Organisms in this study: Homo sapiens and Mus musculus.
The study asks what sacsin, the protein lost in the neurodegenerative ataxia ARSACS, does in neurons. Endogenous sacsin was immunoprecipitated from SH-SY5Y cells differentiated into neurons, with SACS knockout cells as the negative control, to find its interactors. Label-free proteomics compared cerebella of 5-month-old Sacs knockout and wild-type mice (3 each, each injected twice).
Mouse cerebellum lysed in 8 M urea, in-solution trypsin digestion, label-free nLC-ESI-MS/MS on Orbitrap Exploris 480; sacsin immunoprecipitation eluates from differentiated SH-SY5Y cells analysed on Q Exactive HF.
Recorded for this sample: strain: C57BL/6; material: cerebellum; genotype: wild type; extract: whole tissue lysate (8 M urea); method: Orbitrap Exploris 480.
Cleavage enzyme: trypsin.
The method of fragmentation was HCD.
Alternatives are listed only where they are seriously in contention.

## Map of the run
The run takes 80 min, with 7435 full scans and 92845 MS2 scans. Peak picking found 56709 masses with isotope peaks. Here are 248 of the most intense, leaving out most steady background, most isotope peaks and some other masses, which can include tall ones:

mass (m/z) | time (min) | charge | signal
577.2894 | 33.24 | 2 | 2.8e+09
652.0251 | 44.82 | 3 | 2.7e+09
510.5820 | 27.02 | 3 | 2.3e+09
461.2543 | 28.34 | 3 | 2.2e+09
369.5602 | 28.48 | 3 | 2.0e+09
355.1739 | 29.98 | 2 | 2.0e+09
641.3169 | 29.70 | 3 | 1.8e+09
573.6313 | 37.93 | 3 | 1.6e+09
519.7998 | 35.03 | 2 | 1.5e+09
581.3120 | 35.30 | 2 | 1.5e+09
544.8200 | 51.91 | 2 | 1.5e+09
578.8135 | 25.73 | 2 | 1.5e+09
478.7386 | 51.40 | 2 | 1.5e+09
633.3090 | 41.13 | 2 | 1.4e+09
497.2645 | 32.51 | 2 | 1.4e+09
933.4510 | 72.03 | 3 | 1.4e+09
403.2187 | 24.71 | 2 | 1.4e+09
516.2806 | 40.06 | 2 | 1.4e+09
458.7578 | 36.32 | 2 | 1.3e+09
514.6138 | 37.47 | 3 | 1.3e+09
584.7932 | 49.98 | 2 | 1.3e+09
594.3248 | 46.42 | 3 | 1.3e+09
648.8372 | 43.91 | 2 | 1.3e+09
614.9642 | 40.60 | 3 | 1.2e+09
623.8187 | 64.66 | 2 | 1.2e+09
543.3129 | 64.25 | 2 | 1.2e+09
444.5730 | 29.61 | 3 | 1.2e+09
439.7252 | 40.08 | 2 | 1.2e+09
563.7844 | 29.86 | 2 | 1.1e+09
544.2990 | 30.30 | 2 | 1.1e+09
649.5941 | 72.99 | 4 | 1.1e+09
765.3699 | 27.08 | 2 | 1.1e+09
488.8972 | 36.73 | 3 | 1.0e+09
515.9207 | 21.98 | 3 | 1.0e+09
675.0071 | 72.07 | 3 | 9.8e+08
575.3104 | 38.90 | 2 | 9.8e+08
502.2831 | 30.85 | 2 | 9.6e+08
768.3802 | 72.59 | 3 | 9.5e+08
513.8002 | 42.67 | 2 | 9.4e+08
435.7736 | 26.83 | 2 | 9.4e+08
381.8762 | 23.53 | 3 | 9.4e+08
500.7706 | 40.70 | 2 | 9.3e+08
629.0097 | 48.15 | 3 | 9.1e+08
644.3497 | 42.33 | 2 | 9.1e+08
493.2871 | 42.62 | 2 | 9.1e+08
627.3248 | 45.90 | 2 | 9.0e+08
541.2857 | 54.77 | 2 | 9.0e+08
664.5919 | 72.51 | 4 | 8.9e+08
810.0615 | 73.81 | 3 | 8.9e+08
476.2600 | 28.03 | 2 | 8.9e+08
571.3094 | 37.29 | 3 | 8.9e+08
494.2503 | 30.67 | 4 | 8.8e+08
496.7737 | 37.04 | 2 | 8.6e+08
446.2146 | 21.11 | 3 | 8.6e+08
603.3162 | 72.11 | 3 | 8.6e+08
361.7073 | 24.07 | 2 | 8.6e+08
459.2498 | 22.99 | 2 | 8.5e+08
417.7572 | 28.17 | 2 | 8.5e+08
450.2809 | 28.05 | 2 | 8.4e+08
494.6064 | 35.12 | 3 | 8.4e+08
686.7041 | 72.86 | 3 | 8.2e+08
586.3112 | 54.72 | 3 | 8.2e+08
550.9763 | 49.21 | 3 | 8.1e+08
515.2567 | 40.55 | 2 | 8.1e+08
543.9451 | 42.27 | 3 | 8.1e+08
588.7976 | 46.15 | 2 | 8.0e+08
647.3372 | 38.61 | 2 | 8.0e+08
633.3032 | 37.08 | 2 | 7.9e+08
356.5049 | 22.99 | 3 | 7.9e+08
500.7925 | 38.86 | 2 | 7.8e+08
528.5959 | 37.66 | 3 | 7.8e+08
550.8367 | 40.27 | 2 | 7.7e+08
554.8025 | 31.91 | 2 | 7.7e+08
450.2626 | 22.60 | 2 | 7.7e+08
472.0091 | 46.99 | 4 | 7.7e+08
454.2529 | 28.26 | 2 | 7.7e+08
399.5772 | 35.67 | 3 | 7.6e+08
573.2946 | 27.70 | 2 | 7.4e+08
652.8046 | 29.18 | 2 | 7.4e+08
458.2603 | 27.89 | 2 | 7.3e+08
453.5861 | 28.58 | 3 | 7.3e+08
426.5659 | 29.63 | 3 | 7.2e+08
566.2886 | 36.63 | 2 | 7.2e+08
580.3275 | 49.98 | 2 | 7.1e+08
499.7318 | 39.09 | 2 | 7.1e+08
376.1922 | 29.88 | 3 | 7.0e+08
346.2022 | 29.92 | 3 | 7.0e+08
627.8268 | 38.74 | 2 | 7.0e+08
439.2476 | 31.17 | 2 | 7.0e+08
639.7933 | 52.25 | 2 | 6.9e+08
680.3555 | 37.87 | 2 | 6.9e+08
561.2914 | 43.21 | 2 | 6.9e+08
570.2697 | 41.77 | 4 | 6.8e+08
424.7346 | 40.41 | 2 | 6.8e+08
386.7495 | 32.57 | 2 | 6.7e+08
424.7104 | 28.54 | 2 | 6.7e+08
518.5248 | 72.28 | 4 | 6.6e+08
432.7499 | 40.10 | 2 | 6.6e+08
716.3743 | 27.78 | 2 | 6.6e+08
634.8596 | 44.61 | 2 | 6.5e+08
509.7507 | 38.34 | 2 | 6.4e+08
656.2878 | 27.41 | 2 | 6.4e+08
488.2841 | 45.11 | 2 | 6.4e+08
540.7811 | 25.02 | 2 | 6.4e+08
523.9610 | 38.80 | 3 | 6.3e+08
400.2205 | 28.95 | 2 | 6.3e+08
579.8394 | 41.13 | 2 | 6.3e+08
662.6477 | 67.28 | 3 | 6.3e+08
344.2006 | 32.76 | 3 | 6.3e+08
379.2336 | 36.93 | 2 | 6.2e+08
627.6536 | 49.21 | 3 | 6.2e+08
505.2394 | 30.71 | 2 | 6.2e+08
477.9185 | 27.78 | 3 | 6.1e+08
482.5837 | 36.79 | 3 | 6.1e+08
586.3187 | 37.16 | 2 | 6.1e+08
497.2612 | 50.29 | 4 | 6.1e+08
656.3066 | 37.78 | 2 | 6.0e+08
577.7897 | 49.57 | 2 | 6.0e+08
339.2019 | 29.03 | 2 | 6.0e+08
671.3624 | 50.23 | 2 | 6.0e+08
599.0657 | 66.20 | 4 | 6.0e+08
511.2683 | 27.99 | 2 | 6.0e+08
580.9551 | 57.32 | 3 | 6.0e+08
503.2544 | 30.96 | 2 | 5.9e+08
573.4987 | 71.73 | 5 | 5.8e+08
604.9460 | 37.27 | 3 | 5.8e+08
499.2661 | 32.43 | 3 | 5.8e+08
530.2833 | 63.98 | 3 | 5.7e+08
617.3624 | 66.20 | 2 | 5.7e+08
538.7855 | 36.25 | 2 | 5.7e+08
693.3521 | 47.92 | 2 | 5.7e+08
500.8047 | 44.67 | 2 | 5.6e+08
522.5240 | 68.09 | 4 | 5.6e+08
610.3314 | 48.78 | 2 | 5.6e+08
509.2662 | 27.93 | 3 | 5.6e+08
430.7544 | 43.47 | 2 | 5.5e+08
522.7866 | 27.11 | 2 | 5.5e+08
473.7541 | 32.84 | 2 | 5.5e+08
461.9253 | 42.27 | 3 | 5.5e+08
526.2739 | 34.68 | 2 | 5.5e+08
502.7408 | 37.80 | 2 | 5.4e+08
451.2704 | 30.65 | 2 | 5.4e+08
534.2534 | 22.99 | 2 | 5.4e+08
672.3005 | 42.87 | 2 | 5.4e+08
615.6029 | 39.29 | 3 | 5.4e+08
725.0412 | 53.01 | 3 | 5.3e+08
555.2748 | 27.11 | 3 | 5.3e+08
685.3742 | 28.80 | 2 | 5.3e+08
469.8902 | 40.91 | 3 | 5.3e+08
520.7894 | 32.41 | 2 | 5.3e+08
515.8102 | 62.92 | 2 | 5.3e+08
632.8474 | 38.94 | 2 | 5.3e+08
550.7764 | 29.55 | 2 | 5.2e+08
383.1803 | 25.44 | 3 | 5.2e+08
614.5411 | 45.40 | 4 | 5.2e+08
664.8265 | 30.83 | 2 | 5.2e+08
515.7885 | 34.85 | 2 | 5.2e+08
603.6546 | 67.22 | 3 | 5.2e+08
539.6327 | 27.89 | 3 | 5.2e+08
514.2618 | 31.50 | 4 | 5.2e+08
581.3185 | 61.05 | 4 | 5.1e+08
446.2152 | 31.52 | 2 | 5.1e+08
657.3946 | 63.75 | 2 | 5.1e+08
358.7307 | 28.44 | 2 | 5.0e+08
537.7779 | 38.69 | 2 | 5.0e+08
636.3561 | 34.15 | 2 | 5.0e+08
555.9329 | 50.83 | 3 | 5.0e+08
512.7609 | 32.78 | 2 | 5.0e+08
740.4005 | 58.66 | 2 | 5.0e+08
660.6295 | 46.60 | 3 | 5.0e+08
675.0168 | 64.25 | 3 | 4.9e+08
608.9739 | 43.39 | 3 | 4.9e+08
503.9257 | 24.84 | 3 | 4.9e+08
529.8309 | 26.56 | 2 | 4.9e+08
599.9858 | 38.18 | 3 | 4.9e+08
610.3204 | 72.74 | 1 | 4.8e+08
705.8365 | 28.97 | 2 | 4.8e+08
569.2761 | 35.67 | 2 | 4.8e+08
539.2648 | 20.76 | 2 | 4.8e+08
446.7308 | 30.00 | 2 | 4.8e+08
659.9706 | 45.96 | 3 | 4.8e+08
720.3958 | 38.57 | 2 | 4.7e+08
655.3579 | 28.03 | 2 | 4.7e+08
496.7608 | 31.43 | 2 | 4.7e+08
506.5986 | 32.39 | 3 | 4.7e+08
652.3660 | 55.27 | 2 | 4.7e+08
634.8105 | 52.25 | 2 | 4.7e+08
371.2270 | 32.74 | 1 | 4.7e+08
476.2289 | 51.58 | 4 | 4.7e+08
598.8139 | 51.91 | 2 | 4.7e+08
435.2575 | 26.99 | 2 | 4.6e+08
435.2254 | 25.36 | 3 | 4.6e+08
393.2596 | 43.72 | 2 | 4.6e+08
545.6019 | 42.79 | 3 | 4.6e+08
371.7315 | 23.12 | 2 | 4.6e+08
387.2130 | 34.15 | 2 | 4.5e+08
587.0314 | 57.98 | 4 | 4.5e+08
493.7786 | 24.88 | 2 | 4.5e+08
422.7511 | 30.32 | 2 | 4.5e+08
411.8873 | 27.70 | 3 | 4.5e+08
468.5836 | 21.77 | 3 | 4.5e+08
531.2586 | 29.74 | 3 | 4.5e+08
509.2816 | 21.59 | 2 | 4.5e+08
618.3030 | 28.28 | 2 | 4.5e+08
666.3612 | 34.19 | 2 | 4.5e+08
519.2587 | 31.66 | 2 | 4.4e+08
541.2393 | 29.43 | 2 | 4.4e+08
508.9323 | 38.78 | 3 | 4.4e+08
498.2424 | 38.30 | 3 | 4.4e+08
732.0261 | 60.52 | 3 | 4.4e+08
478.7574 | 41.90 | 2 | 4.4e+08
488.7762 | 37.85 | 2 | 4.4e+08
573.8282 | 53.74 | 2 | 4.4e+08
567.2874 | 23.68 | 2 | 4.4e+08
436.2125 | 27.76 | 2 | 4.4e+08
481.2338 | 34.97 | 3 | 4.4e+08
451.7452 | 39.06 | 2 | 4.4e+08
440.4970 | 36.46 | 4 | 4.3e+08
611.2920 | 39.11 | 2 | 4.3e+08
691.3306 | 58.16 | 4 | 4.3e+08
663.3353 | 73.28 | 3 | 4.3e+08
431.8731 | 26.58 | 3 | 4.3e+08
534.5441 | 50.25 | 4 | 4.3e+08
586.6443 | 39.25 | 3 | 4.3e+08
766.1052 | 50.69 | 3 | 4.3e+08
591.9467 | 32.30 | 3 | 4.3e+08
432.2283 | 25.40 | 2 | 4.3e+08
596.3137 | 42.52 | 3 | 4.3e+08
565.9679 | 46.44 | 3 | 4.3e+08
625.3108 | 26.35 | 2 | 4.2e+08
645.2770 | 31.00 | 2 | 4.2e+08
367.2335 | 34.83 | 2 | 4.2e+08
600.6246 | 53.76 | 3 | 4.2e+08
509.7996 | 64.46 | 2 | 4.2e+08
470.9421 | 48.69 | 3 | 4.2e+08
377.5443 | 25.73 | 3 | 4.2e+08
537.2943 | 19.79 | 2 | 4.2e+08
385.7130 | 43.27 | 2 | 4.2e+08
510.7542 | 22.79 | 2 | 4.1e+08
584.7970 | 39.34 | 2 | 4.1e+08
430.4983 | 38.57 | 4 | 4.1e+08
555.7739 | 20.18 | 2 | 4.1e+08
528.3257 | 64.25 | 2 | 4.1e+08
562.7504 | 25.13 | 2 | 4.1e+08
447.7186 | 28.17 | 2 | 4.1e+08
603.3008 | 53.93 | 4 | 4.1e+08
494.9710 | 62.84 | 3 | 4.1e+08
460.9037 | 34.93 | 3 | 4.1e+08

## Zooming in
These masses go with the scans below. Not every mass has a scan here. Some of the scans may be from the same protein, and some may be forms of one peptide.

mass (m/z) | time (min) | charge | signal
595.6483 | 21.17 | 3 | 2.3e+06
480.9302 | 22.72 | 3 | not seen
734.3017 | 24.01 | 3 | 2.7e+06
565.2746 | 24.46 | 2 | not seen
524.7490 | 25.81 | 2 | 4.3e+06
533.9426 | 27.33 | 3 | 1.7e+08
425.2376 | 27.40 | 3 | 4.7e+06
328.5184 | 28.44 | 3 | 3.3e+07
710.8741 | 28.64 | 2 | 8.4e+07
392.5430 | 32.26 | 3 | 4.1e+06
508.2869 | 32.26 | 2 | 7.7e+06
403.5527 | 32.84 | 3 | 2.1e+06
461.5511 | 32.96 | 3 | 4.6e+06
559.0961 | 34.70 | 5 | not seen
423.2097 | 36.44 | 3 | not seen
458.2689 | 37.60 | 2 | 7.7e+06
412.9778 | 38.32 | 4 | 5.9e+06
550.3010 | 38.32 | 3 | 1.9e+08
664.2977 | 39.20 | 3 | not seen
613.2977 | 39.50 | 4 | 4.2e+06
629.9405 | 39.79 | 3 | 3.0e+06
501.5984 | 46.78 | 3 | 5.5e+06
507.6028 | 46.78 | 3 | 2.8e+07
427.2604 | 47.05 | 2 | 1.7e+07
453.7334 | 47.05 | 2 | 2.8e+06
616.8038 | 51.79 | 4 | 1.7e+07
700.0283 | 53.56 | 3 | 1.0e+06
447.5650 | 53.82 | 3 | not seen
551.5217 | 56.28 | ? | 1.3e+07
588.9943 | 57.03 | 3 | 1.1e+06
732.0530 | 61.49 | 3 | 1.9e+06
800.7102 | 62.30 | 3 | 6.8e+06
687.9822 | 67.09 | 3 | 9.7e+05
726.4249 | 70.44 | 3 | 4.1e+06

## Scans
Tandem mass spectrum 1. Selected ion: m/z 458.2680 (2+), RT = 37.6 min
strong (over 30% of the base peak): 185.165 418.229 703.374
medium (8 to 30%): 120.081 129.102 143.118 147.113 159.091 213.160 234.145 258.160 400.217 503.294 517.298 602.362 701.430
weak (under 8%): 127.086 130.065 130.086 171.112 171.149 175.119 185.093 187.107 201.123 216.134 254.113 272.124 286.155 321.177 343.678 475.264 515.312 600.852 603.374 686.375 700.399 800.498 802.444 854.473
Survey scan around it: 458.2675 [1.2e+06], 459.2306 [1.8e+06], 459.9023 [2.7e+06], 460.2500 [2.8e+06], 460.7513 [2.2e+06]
Assignments: 147.113 = y1, 234.145 = y2, 321.177 = y3, 418.229 = y4, 517.298 = y5, 703.374 = y6, 802.444 = y7, 213.160 = b2, 129.102 = y1-18, 130.086 = y1-17, 216.134 = y2-18, 400.217 = y4-18, 343.678 = y6-17(2+), 185.165 = a2, 185.093 = int PS, 254.113 = int PSS-18, 258.160 = int VW-28, 272.124 = int PSS, 286.155 = int VW, 159.091 = Imm-W
Peptide call: LVWVPSSK
Match probability: 99%
Could also be: -

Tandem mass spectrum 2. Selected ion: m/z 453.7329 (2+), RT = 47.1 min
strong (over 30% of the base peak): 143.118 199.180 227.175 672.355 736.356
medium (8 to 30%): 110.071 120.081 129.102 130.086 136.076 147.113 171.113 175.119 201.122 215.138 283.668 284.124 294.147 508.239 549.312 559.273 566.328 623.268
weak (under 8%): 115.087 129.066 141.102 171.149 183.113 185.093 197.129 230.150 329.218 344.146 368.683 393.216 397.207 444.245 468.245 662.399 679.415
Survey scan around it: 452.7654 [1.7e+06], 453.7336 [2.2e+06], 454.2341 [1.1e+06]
Assignments: 147.113 = y1, 294.147 = y2, 393.216 = y3, 508.239 = y4, 623.268 = y5, 736.356 = y6, 368.683 = y6(2+), 171.113 = b2, 129.102 = y1-18, 130.086 = y1-17, 230.150 = y2-64, 329.218 = y3-64, 444.245 = y4-64, 559.273 = y5-64, 672.355 = y6-64, 143.118 = a2, 344.146 = int IDD
Peptide call: GIIDDVM(+15.99)K
Match probability: 99%
Could also be: -

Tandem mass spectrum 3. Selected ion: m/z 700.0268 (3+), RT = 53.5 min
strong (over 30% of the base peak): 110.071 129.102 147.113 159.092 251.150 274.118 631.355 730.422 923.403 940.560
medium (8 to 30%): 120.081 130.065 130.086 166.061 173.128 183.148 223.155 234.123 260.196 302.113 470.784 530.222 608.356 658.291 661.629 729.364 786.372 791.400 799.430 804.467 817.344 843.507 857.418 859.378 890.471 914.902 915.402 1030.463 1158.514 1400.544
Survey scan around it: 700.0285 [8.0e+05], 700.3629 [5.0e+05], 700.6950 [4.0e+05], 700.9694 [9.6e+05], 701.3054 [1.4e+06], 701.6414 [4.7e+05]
Assignments: 631.355 = y5, 730.422 = y6, 843.507 = y7, 940.560 = y8, 470.784 = y8(2+), 799.430 = y14(2+), 302.113 = b2, 1030.463 = b9, 1158.514 = b10, 791.400 = b14(2+), 890.471 = y16-17(2+), 274.118 = a2, 530.222 = int PGPYD, 159.092 = Imm-W
Peptide call: DWAKPGPYDQPLVNTLQR
Match probability: 90%
Could also be: -

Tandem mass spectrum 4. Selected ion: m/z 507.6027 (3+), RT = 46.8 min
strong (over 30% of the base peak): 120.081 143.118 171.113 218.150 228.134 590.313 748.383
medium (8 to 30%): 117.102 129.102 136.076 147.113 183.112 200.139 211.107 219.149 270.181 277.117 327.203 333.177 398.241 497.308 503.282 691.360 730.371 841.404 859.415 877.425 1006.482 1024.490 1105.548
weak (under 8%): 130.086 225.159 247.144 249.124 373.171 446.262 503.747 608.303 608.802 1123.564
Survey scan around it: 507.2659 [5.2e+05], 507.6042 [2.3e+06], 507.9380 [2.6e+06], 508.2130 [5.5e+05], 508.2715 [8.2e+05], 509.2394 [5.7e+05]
Assignments: 147.113 = y1, 218.150 = y2, 333.177 = y3, 446.262 = y4, 503.282 = y5, 590.313 = y6, 691.360 = y7, 748.383 = y8, 877.425 = y9, 1024.490 = y10, 1123.564 = y11, 171.113 = b2, 270.181 = b3, 398.241 = b4, 497.308 = b5, 129.102 = y1-18, 130.086 = y1-17, 200.139 = y2-18, 730.371 = y8-18, 859.415 = y9-18, 1006.482 = y10-18, 503.747 = y10-18(2+), 1105.548 = y11-18, 143.118 = a2, 219.149 = int VF-28, 228.134 = int VQ, 247.144 = int VF, 249.124 = int FE-28, 277.117 = int FE, 327.203 = int VVQ, 373.171 = int SGID, 120.081 = Imm-F
Peptide call: AVVQVFEGTSGIDAK
Match probability: 99%
Could also be: -

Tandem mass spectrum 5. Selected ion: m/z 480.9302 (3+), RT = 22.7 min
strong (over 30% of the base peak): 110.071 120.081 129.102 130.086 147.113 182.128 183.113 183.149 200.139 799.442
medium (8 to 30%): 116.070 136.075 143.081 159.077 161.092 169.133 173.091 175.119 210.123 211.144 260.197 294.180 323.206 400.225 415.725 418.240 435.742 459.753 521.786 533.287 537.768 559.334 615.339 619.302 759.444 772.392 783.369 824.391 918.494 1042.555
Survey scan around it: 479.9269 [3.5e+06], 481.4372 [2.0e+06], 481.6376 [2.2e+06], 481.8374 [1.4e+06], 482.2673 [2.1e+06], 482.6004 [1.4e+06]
Assignments: 147.113 = y1, 260.197 = y2, 799.442 = y8, 400.225 = y8(2+), 435.742 = y9(2+), 1042.555 = y11, 521.786 = y11(2+), 418.240 = y13(3+), 129.102 = y1-18, 130.086 = y1-17, 161.092 = a2
Peptide call: STPLTAAPGGRGDLK
Match probability: 90%
Could also be: -

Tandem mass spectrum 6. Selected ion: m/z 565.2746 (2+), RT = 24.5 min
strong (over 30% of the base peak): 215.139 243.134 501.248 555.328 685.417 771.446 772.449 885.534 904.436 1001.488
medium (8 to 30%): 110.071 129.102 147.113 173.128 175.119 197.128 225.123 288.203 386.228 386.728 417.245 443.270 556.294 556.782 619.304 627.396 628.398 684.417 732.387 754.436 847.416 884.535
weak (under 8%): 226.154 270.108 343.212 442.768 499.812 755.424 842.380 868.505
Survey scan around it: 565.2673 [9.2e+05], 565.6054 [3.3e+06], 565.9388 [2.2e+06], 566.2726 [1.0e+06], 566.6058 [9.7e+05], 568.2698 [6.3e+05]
Assignments: none
Peptide call: no peptide assigned
Some peaks fit a peptide that may have been co-isolated: KPGDLSDELR (2+), giving 175.119 = y1, 226.154 = b2, 288.203 = y2, 417.245 = y3, 619.304 = y5, 732.387 = y6, 847.416 = y7, 904.436 = y8, 1001.488 = y9

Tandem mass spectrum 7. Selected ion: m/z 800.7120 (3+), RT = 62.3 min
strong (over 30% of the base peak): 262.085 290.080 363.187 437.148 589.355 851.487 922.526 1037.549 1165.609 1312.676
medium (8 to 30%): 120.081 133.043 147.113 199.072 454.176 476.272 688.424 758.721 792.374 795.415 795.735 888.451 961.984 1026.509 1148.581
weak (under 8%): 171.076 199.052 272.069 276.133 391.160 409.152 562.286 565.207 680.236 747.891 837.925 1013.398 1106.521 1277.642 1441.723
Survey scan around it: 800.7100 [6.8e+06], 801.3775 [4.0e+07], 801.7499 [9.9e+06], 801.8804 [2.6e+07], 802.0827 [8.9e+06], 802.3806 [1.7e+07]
Assignments: 837.925 = y15(2+), 888.451 = y16(2+), 961.984 = y17(2+), 1026.509 = y18(2+), 1106.521 = y19(2+), 171.076 = b2-18, 120.081 = Imm-F, 133.043 = Imm-C(cam)
Peptide call: TSC(+57.02)EFTGDILRTPVSEDM(+15.99)LGR
Match probability: 20%
Could also be: TSC(+57.02)EFTGDILRTP(+15.99)VSEDMLGR (15%)
Positional isomers that this scan does not fully resolve.

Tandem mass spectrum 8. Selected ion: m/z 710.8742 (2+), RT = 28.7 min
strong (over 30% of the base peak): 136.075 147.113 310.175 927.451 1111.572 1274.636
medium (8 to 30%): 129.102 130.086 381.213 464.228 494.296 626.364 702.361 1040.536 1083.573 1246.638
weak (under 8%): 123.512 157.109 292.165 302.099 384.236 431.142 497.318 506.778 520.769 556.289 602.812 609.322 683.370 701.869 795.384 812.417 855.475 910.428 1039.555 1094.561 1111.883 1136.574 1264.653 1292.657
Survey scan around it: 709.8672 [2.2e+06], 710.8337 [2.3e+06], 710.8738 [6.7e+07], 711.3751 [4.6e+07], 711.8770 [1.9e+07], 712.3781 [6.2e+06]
Assignments: 147.113 = y1, 310.175 = y2, 381.213 = y3, 494.296 = y4, 609.322 = y5, 795.384 = y7, 1136.574 = y10, 384.236 = b3, 497.318 = b4, 626.364 = b5, 812.417 = b7, 927.451 = b8, 464.228 = b8(2+), 1040.536 = b9, 520.769 = b9(2+), 1111.572 = b10, 556.289 = b10(2+), 1274.636 = b11, 129.102 = y1-18, 130.086 = y1-17, 292.165 = y2-18, 1246.638 = y11-18, 910.428 = b8-17, 1083.573 = a10, 701.869 = p-18(2+), 702.361 = p-17(2+), 302.099 = int GED, 431.142 = int EGED, 136.075 = Imm-Y
Peptide call: RQVLEGEDIAYK
Match probability: 99%
Could also be: -

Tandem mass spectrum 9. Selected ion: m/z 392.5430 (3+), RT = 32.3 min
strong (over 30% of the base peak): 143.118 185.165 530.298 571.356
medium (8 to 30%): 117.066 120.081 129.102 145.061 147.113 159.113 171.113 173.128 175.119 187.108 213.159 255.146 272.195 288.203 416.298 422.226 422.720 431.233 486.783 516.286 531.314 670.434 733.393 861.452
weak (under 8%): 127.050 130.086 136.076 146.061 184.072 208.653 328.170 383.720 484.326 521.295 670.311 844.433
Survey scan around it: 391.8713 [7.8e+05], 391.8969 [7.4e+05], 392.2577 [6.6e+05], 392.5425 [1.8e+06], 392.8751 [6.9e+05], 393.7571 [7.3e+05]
Assignments: 147.113 = y1, 416.298 = y3, 208.653 = y3(2+), 733.393 = y5, 861.452 = y6, 431.233 = y6(2+), 516.286 = y8(2+), 145.061 = b2, 129.102 = y1-18, 130.086 = y1-17, 844.433 = y6-17, 422.226 = y6-18(2+), 422.720 = y6-17(2+), 127.050 = b2-18, 184.072 = b3-18, 117.066 = a2
Peptide call: GSGIQW(+15.99)DLRK
Match probability: 75%
Could also be: -

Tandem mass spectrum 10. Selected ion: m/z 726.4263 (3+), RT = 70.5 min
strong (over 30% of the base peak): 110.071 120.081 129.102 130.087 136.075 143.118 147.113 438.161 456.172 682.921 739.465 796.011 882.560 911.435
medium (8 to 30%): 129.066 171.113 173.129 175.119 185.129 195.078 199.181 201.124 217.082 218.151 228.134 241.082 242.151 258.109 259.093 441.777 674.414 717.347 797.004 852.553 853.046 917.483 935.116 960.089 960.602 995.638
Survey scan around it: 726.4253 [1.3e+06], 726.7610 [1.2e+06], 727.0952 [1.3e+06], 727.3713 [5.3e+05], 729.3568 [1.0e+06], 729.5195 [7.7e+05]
Assignments: 147.113 = y1, 218.151 = y2, 882.560 = y8, 441.777 = y8(2+), 995.638 = y9, 682.921 = y12(2+), 739.465 = y13(2+), 796.011 = y14(2+), 852.553 = y15(2+), 960.089 = y17(2+), 259.093 = b2, 129.102 = y1-18, 130.087 = y1-17, 201.124 = y2-17, 674.414 = y12-17(2+), 241.082 = b2-18, 456.172 = b4-18, 143.118 = int VA-28, 171.113 = int VA, 228.134 = int QV, 242.151 = int LQ
Peptide call: EENTIILQQLLPLRAQVAK
Match probability: 99%
Could also be: -

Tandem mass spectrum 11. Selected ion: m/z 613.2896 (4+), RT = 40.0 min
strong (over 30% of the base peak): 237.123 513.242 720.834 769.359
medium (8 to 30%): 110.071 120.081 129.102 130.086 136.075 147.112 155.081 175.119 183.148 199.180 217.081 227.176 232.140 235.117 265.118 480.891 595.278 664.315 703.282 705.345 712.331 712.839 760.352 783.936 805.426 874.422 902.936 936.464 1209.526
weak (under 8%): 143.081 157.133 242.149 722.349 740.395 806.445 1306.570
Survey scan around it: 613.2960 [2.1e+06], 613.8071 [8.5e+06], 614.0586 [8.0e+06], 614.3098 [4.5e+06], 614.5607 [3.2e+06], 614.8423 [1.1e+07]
Assignments: 175.119 = y1, 232.140 = y2, 720.834 = y12(2+), 480.891 = y12(3+), 769.359 = y13(2+), 513.242 = y13(3+), 874.422 = y15(2+), 902.936 = y16(2+), 217.081 = b2, 703.282 = b7, 760.352 = y13-18(2+), 155.081 = int GP, 110.071 = Imm-H
Peptide call: TDSNDLGPLPPGWEERTHTDGR
Match probability: 90%
Could also be: -

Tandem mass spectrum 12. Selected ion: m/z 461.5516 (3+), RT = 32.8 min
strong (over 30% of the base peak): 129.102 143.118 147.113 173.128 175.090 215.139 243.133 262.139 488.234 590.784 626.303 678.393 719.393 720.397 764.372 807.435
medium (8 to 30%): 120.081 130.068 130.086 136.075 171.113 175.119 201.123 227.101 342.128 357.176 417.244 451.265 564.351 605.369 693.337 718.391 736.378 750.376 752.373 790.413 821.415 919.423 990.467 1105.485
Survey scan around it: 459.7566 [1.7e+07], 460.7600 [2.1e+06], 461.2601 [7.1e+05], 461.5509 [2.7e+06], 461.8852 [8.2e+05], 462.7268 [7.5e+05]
Assignments: 147.113 = y1, 262.139 = y2, 488.234 = y4, 590.784 = y9(2+), 626.303 = y10(2+), 129.102 = y1-18, 130.086 = y1-17, 175.090 = a2, 342.128 = int PED, 120.081 = Imm-F, 136.075 = Imm-Y
Peptide call: MAFRYPEPEDK
Match probability: 99%
Could also be: -

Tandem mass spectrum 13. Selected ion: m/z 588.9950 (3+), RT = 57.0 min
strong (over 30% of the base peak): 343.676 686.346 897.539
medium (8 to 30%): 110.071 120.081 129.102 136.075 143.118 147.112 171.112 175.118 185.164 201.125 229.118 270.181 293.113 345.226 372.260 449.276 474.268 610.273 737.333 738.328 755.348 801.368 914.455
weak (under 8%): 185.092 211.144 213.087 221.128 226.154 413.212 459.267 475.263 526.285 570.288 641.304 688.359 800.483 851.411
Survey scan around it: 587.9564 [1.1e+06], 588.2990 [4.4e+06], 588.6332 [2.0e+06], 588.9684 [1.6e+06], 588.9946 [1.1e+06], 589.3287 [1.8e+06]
Assignments: none
Peptide call: no peptide assigned

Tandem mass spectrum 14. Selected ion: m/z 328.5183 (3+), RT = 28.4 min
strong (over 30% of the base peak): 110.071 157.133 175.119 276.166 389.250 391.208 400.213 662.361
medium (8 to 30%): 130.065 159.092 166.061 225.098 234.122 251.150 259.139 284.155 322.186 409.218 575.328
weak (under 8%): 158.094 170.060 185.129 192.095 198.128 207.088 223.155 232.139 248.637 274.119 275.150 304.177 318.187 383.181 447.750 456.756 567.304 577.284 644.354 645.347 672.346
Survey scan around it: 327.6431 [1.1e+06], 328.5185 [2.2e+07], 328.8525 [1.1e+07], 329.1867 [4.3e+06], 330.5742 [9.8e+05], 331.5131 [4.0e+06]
Assignments: 175.119 = y1, 276.166 = y2, 389.250 = y3, 575.328 = y4, 662.361 = y5, 400.213 = y6(2+), 456.756 = y7(2+), 185.129 = b2, 322.186 = b3, 409.218 = b4, 158.094 = y1-17, 259.139 = y2-17, 644.354 = y5-18, 447.750 = y7-18(2+), 304.177 = b3-18, 391.208 = b4-18, 577.284 = b5-18, 157.133 = a2, 207.088 = int HS-18, 223.155 = int IH-28, 225.098 = int HS, 251.150 = int IH, 274.119 = int SW, 110.071 = Imm-H, 159.092 = Imm-W
Peptide call: AIHSWLTR
Match probability: 99%
Could also be: -

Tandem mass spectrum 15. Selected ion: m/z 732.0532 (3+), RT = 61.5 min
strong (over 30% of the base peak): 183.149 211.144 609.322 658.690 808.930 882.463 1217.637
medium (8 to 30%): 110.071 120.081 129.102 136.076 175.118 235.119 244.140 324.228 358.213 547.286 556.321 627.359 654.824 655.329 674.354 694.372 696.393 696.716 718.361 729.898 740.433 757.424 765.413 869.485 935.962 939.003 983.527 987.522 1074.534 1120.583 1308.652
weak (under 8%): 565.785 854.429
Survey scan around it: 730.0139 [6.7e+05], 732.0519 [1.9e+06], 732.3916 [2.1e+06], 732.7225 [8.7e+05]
Assignments: none
Peptide call: no confident match

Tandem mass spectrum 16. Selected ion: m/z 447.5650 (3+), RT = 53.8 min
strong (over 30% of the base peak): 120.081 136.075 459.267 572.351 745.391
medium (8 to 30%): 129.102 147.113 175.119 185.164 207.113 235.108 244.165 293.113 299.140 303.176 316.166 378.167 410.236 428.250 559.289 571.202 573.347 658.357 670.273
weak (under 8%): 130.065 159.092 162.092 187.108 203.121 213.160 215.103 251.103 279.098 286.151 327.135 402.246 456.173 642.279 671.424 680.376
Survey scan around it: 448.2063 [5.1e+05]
Assignments: 175.119 = y1, 303.176 = y2, 402.246 = y3, 459.267 = y4, 572.351 = y5, 671.424 = y6, 215.103 = b2, 378.167 = b3, 670.273 = b5, 286.151 = y2-17, 187.108 = a2, 642.279 = a5, 456.173 = int YYE, 571.202 = int DYYE, 136.075 = Imm-Y
Peptide call: VDYYEVLGVQR
Match probability: 99%
Could also be: -

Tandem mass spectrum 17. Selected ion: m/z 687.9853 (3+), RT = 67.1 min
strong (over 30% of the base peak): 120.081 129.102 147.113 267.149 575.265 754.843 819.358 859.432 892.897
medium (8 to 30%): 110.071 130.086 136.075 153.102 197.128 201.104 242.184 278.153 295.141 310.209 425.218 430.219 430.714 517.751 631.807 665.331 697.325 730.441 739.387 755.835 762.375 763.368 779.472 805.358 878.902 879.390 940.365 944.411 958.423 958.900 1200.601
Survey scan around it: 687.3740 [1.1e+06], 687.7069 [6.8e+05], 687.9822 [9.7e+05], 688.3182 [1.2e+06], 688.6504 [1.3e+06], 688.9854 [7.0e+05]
Assignments: 147.113 = y1, 278.153 = y2, 425.218 = y3, 517.751 = b8(2+), 575.265 = b9(2+), 631.807 = b10(2+), 697.325 = b11(2+), 754.843 = b12(2+), 819.358 = b13(2+), 892.897 = b14(2+), 958.423 = b15(2+), 129.102 = y1-18, 130.086 = y1-17, 944.411 = y15-18(2+), 739.387 = b6-17, 120.081 = Imm-F, 136.075 = Imm-Y
Peptide call: RDRSQLYDDLMDEFMK
Match probability: 99%
Could also be: -

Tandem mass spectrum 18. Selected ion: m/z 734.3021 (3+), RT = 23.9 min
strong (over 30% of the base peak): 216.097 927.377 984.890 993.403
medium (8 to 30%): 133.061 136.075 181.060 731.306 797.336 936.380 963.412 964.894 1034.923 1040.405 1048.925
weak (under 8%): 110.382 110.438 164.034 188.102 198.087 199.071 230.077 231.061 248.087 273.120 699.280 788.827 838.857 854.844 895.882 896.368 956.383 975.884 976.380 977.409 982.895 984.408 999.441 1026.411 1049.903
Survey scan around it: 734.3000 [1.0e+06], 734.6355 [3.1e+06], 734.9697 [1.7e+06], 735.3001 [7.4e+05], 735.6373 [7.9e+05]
Assignments: 133.061 = y1, 248.087 = y2, 797.336 = y13(2+), 854.844 = y14(2+), 936.380 = y15(2+), 964.894 = y16(2+), 993.403 = y17(2+), 216.097 = b2, 273.120 = b3, 838.857 = b15(2+), 895.882 = b16(2+), 977.409 = b17(2+), 1034.923 = b18(2+), 230.077 = y2-18, 231.061 = y2-17, 788.827 = y13-17(2+), 927.377 = y15-18(2+), 956.383 = y16-17(2+), 984.408 = y17-18(2+), 984.890 = y17-17(2+), 1048.925 = y18-17(2+), 198.087 = b2-18, 199.071 = b2-17, 1026.411 = b18-17(2+), 188.102 = a2, 136.075 = Imm-Y
Peptide call: SQGGYDRYSGGNYRDNYDN
Match probability: 99%
Could also be: -

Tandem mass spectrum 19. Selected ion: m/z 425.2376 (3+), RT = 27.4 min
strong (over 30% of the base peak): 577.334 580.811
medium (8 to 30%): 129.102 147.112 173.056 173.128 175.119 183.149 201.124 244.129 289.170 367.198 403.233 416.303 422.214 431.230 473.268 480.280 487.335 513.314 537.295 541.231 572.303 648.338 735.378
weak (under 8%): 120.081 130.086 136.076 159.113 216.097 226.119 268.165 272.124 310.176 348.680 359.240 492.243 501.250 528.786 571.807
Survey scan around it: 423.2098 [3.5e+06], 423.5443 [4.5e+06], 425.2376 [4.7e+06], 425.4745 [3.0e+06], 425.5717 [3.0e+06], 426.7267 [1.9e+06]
Assignments: 175.119 = y1, 513.314 = y4, 473.268 = y7(2+), 537.295 = y8(2+), 580.811 = y9(2+), 201.124 = b2, 528.786 = y8-17(2+), 571.807 = y9-18(2+), 572.303 = y9-17(2+), 173.128 = a2, 120.081 = Imm-F
Peptide call: LSQFREPLQR
Match probability: 99%
Could also be: -

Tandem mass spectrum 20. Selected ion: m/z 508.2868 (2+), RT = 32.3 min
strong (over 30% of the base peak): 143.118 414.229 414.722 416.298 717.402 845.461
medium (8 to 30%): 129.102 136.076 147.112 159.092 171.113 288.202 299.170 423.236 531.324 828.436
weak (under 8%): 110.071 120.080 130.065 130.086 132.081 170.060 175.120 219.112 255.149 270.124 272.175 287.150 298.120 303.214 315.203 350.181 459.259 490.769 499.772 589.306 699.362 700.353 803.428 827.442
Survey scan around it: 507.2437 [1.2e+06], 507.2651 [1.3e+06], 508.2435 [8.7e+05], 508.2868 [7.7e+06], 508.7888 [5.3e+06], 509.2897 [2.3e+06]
Assignments: 147.112 = y1, 303.214 = y2, 416.298 = y3, 531.324 = y4, 717.402 = y5, 845.461 = y6, 423.236 = y6(2+), 171.113 = b2, 299.170 = b3, 129.102 = y1-18, 130.086 = y1-17, 828.436 = y6-17, 414.229 = y6-18(2+), 414.722 = y6-17(2+), 143.118 = a2, 499.772 = p-17(2+), 159.092 = Imm-W
Peptide call: GIQWDLRK
Match probability: 99%
Could also be: -

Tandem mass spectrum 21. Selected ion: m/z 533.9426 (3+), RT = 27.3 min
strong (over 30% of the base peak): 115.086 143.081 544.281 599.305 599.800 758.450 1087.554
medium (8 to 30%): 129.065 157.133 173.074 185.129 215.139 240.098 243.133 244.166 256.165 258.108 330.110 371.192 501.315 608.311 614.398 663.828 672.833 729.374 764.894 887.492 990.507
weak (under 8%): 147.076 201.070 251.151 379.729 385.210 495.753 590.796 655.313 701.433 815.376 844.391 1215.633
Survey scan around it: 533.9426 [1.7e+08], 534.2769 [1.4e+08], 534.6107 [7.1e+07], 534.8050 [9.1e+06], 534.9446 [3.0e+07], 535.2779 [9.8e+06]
Assignments: 244.166 = y2, 501.315 = y4, 614.398 = y5, 701.433 = y6, 758.450 = y7, 379.729 = y7(2+), 887.492 = y8, 990.507 = y9, 495.753 = y9(2+), 1087.554 = y10, 544.281 = y10(2+), 608.311 = y11(2+), 672.833 = y12(2+), 729.374 = y13(2+), 764.894 = y14(2+), 143.081 = b2, 256.165 = b3, 385.210 = b4, 599.305 = y11-18(2+), 599.800 = y11-17(2+), 663.828 = y12-18(2+), 115.086 = a2, 157.133 = int AL-28, 173.074 = int PC-28, 185.129 = int AL, 201.070 = int PC, 215.139 = int LT, 240.098 = int EQ-18, 243.133 = int LE, 258.108 = int EQ, 330.110 = int PCE, 371.192 = int LEQ
Peptide call: AALEQPCEGSLTRPK
Match probability: 99%
Could also be: -

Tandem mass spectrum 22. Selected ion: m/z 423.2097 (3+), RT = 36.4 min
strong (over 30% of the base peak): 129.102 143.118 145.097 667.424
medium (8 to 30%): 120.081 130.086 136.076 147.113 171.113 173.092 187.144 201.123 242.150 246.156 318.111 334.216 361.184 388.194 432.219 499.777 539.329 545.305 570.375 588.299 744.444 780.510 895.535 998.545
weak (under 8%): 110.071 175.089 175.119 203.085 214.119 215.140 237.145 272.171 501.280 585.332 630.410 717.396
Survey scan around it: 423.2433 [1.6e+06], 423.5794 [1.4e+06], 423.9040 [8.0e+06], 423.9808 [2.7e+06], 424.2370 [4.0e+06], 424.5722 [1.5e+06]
Assignments: 175.119 = y1, 246.156 = y2, 361.184 = y3, 432.219 = y4, 545.305 = y5, 215.140 = b2, 187.144 = a2, 136.076 = Imm-Y
Peptide call: TLYESELADAR
Match probability: 99%
Could also be: -

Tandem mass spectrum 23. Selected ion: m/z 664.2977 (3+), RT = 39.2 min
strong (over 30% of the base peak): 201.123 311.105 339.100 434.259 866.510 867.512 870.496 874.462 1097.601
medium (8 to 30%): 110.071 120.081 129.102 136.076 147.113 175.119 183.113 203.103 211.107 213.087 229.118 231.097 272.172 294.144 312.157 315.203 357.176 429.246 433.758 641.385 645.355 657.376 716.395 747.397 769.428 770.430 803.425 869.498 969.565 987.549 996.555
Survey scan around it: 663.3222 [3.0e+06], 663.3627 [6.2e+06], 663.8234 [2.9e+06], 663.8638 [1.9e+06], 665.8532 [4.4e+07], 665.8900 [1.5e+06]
Assignments: 175.119 = y1, 747.397 = y5, 110.071 = Imm-H
Peptide call: SEC(+57.02)SRAEETGHWLWSR
Match probability: 60%
Could also be: -

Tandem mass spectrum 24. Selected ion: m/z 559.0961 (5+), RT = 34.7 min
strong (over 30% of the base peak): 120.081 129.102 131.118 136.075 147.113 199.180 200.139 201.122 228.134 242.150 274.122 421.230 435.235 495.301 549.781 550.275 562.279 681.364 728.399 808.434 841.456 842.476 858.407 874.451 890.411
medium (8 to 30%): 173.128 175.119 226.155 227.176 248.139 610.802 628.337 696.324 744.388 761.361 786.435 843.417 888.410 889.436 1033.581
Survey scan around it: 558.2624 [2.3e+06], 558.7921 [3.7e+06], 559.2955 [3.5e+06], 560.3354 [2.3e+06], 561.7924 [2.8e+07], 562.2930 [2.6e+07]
Assignments: 175.119 = y1, 435.235 = y3, 808.434 = y6, 1033.581 = y8, 681.364 = y11(2+), 786.435 = y13(2+), 562.279 = b10(2+), 610.802 = b11(2+), 136.075 = Imm-Y
Peptide call: YIHKPTNPDGPPLAEQPKPLYPYR
Match probability: 90%
Could also be: -

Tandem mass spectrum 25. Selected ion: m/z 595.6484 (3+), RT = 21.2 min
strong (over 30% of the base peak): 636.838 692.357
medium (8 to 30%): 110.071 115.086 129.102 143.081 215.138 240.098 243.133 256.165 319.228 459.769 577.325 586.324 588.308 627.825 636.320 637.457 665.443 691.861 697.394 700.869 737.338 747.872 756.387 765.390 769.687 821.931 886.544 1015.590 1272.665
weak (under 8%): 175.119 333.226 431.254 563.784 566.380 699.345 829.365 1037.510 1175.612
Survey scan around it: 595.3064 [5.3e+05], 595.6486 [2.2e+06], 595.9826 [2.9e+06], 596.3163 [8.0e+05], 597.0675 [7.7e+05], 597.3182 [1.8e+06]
Relative to scan 21, the neutral mass is about 185.12 Da heavier. The peaks in common include scan 21's b2 and b3. Moved by the same mass, divided by the ion's charge: that scan's y6 to 886.544 (y8 here), y9 to 1175.612 (y10 here), y9(2+) to 588.308 (y10(2+) here), y10 to 1272.665 (y11 here), y10(2+) to 636.838 (y11(2+) here).
Assignments: 886.544 = y8, 1015.590 = y9, 1175.612 = y10, 588.308 = y10(2+), 1272.665 = y11, 636.838 = y11(2+), 700.869 = y12(2+), 765.390 = y13(2+), 821.931 = y14(2+), 143.081 = b2, 256.165 = b3, 129.102 = y1-18, 627.825 = y11-18(2+), 691.861 = y12-18(2+), 692.357 = y12-17(2+), 756.387 = y13-18(2+), 115.086 = a2, 215.138 = int LT, 243.133 = int LE
Peptide call: AALEQPC(+57.02)EGSLTRPKK
Match probability: 90%
Could also be: -

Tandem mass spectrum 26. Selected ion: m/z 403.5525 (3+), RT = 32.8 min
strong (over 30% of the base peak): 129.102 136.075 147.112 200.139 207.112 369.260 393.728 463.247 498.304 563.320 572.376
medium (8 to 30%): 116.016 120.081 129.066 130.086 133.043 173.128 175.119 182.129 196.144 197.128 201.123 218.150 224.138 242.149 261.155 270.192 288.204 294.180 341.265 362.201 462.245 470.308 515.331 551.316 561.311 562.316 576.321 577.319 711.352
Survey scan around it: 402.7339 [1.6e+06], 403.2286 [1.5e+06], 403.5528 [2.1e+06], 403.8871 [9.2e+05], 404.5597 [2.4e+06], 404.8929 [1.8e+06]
Assignments: 147.112 = y1, 294.180 = y2, 551.316 = y5, 711.352 = y6, 270.192 = b2, 369.260 = b3, 498.304 = b4, 129.102 = y1-18, 130.086 = y1-17, 341.265 = a3, 470.308 = a4, 120.081 = Imm-F, 133.043 = Imm-C(cam)
Peptide call: RLVEC(+57.02)GSLFK
Match probability: 99%
Could also be: -

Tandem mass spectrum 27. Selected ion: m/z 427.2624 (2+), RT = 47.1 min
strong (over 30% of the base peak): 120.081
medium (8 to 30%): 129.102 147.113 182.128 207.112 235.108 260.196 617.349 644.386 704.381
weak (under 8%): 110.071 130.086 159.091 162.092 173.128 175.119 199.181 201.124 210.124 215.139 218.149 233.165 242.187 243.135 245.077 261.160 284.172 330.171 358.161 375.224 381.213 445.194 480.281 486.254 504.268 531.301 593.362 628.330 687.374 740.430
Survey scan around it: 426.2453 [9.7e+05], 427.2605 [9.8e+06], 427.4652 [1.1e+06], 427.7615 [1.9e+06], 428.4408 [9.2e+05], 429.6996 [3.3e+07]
Assignments: 147.113 = y1, 218.149 = y2, 381.213 = y3, 480.281 = y4, 593.362 = y5, 740.430 = y6, 261.160 = b2, 129.102 = y1-18, 130.086 = y1-17, 201.124 = y2-17, 233.165 = a2, 207.112 = int YA-28, 235.108 = int YA, 120.081 = Imm-F
Peptide call: LFLVYAK
Match probability: 99%
Could also be: -

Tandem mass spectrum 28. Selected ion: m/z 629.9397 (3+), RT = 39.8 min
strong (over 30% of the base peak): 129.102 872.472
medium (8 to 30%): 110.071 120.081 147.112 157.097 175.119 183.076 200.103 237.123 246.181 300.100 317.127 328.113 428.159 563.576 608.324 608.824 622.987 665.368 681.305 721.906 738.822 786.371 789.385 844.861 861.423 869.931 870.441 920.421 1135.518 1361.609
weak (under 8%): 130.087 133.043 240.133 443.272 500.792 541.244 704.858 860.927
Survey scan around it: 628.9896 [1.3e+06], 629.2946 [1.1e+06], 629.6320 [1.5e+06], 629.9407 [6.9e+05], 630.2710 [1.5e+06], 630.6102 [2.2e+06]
Assignments: 175.119 = y1, 789.385 = y6, 920.421 = y7, 1135.518 = y9, 1361.609 = y11, 681.305 = y11(2+), 738.822 = y12(2+), 844.861 = y14(2+), 563.576 = y14(3+), 200.103 = b2, 183.076 = b2-17, 328.113 = int PDD, 110.071 = Imm-H, 120.081 = Imm-F, 133.043 = Imm-C(cam)
Peptide call: AQPDDPESQMAC(+57.02)HVFR
Match probability: 90%
Could also be: -

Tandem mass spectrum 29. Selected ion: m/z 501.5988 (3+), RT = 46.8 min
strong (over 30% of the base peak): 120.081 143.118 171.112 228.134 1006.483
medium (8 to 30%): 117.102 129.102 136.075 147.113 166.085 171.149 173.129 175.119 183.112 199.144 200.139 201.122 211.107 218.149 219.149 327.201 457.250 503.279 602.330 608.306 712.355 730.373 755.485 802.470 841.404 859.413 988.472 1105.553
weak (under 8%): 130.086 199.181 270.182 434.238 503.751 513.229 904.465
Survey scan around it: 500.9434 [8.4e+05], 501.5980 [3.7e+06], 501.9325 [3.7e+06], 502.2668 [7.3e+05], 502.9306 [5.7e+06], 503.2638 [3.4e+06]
Relative to scan 4, this peptide measures about 18.01 Da lighter. Shared peaks include that scan's b2, b3, y1, y2 and y5. Shifted by that mass: that scan's y8 to 730.373, y9 to 859.413, y10 to 1006.483, y11 to 1105.553.
Assignments: 147.113 = y1, 218.149 = y2, 503.279 = y5, 730.373 = y8, 859.413 = y9, 1006.483 = y10, 503.751 = y10(2+), 1105.553 = y11, 171.112 = b2, 270.182 = b3, 129.102 = y1-18, 130.086 = y1-17, 200.139 = y2-18, 201.122 = y2-17, 712.355 = y8-18, 841.404 = y9-18, 988.472 = y10-18, 608.306 = y12-18(2+), 143.118 = a2, 171.149 = int VV-28, 199.144 = int VV, 228.134 = int VQ, 327.201 = int VVQ, 120.081 = Imm-F
Peptide call: AVVQVFEGT(-18.01)SGIDAK
Match probability: 60%
Could also be: AVVQVFEGTS(-18.01)GIDAK (25%)
Positional isomers that this scan does not fully resolve.

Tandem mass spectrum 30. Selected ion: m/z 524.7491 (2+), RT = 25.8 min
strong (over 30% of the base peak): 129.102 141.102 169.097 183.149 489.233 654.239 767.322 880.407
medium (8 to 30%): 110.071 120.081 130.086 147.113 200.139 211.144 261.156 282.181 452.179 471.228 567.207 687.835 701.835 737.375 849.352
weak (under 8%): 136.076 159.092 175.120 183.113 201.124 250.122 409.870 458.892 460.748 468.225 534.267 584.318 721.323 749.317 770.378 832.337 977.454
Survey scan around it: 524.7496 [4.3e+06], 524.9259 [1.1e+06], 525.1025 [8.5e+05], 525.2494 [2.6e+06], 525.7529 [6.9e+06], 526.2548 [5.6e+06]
Assignments: 147.113 = y1, 250.122 = y2, 880.407 = y8, 977.454 = y9, 489.233 = y9(2+), 169.097 = b2, 129.102 = y1-18, 130.086 = y1-17, 141.102 = a2
Peptide call: APSSLIDDCK
Match probability: 55%
Could also be: -

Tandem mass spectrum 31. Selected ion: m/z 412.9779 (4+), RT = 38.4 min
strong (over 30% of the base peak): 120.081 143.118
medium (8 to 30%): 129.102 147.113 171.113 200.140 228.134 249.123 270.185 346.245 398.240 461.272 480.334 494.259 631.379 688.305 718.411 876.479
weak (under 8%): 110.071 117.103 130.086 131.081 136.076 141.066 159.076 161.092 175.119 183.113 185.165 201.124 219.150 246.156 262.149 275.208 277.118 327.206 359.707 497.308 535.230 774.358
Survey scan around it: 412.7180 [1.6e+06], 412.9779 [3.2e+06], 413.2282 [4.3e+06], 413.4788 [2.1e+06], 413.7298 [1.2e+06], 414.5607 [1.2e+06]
Against scan 4, the neutral mass is about 128.10 Da heavier. Recurring here: that scan's b2, b4, b5 and y1. Shifted by that mass: scan 4's y2 to 346.245 (y3 here), y3 to 461.272 (y4 here), y5 to 631.379 (y6 here), y6 to 718.411 (y7 here), y8 to 876.479 (y9 here).
Assignments: 147.113 = y1, 275.208 = y2, 346.245 = y3, 461.272 = y4, 631.379 = y6, 718.411 = y7, 359.707 = y7(2+), 876.479 = y9, 171.113 = b2, 398.240 = b4, 497.308 = b5, 129.102 = y1-18, 130.086 = y1-17, 494.259 = y10-18(2+), 143.118 = a2, 131.081 = int GT-28, 141.066 = int GT-18, 159.076 = int GT, 200.140 = int AK, 228.134 = int VQ, 249.123 = int FE-28, 277.118 = int FE, 327.206 = int VVQ, 120.081 = Imm-F
Peptide call: AVVQVFEGTSGIDAKK
Match probability: 99%
Could also be: -

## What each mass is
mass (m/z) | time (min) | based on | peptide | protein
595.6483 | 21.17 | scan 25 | AALEQPC(+57.02)EGSLTRPKK | Cplx2
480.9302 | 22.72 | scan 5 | STPLTAAPGGRGDLK | Vti1b
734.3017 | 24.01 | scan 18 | SQGGYDRYSGGNYRDNYDN | Rbm3
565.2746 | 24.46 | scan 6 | unknown | -
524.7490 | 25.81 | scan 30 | APSSLIDDCK (uncertain) | Tbc1d4, if the peptide is right
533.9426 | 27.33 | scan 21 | AALEQPCEGSLTRPK | Cplx2
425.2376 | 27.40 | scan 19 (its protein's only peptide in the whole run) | LSQFREPLQR | Mars2 (rests on one peptide)
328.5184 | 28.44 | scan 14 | AIHSWLTR | Psmb4
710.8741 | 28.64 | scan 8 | RQVLEGEDIAYK | Lmnb2
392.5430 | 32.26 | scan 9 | GSGIQW(+15.99)DLRK (uncertain) | Ndufs2, if the peptide is right
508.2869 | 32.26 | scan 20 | GIQWDLRK | Ndufs2
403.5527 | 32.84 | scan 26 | RLVEC(+57.02)GSLFK | Plxnb2
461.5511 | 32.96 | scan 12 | MAFRYPEPEDK | Me2
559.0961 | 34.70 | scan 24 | YIHKPTNPDGPPLAEQPKPLYPYR | Cep76
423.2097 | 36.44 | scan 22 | TLYESELADAR | Lmnb2
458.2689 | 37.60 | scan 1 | LVWVPSSK | Myh9
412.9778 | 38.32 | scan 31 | AVVQVFEGTSGIDAKK | Atp6v1b2
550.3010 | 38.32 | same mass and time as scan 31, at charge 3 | AVVQVFEGTSGIDAKK | Atp6v1b2
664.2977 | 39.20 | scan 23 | SEC(+57.02)SRAEETGHWLWSR (uncertain) | Plxnb2, if the peptide is right
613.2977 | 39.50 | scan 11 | TDSNDLGPLPPGWEERTHTDGR | Nedd4
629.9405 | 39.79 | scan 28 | AQPDDPESQMAC(+57.02)HVFR | Tbc1d4
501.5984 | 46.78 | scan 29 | AVVQVFEGT(-18.01)SGIDAK (site uncertain) | Atp6v1b2
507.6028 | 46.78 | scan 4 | AVVQVFEGTSGIDAK | Atp6v1b2
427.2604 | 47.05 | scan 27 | LFLVYAK | Cep76
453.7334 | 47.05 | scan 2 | GIIDDVM(+15.99)K | Cep76
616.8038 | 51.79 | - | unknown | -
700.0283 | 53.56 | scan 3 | DWAKPGPYDQPLVNTLQR | Mtss1
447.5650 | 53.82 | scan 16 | VDYYEVLGVQR | Dnajb6 (or a close relative)
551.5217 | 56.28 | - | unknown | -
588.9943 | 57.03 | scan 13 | unknown | -
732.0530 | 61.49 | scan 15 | unknown | -
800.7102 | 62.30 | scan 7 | TSC(+57.02)EFTGDILRTPVSEDM(+15.99)LGR (only a guess) | Atp6v1b2, if the peptide is right
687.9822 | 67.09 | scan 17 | RDRSQLYDDLMDEFMK | Me2
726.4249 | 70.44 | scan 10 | EENTIILQQLLPLRAQVAK | Nln

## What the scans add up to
- Scans 2, 24 and 27: 3 peptides of Centrosomal protein of 76 kDa (Cep76, Q0VEJ0). These scans cover residues 60-67, 282-288 and 431-454 of its 659 residues.
- Scans 4, 29 and 31: 2 peptides of V-type proton ATPase subunit B, brain isoform (Atp6v1b2, P62814). These scans cover residues 94-109 of its 511 residues. Scan 7 may belong here too.
- Scans 8 and 22: 2 peptides of Lamin-B2 (Lmnb2, P21619). These scans cover residues 72-82 and 481-492 of its 596 residues.
- Scans 12 and 17: 2 peptides of NAD-dependent malic enzyme, mitochondrial (Me2, Q99KE1). These scans cover residues 225-240 and 539-549 of its 589 residues.
- Scans 21 and 25: 2 peptides of Complexin-2 (Cplx2, P84086). These scans cover residues 84-99 of its 134 residues.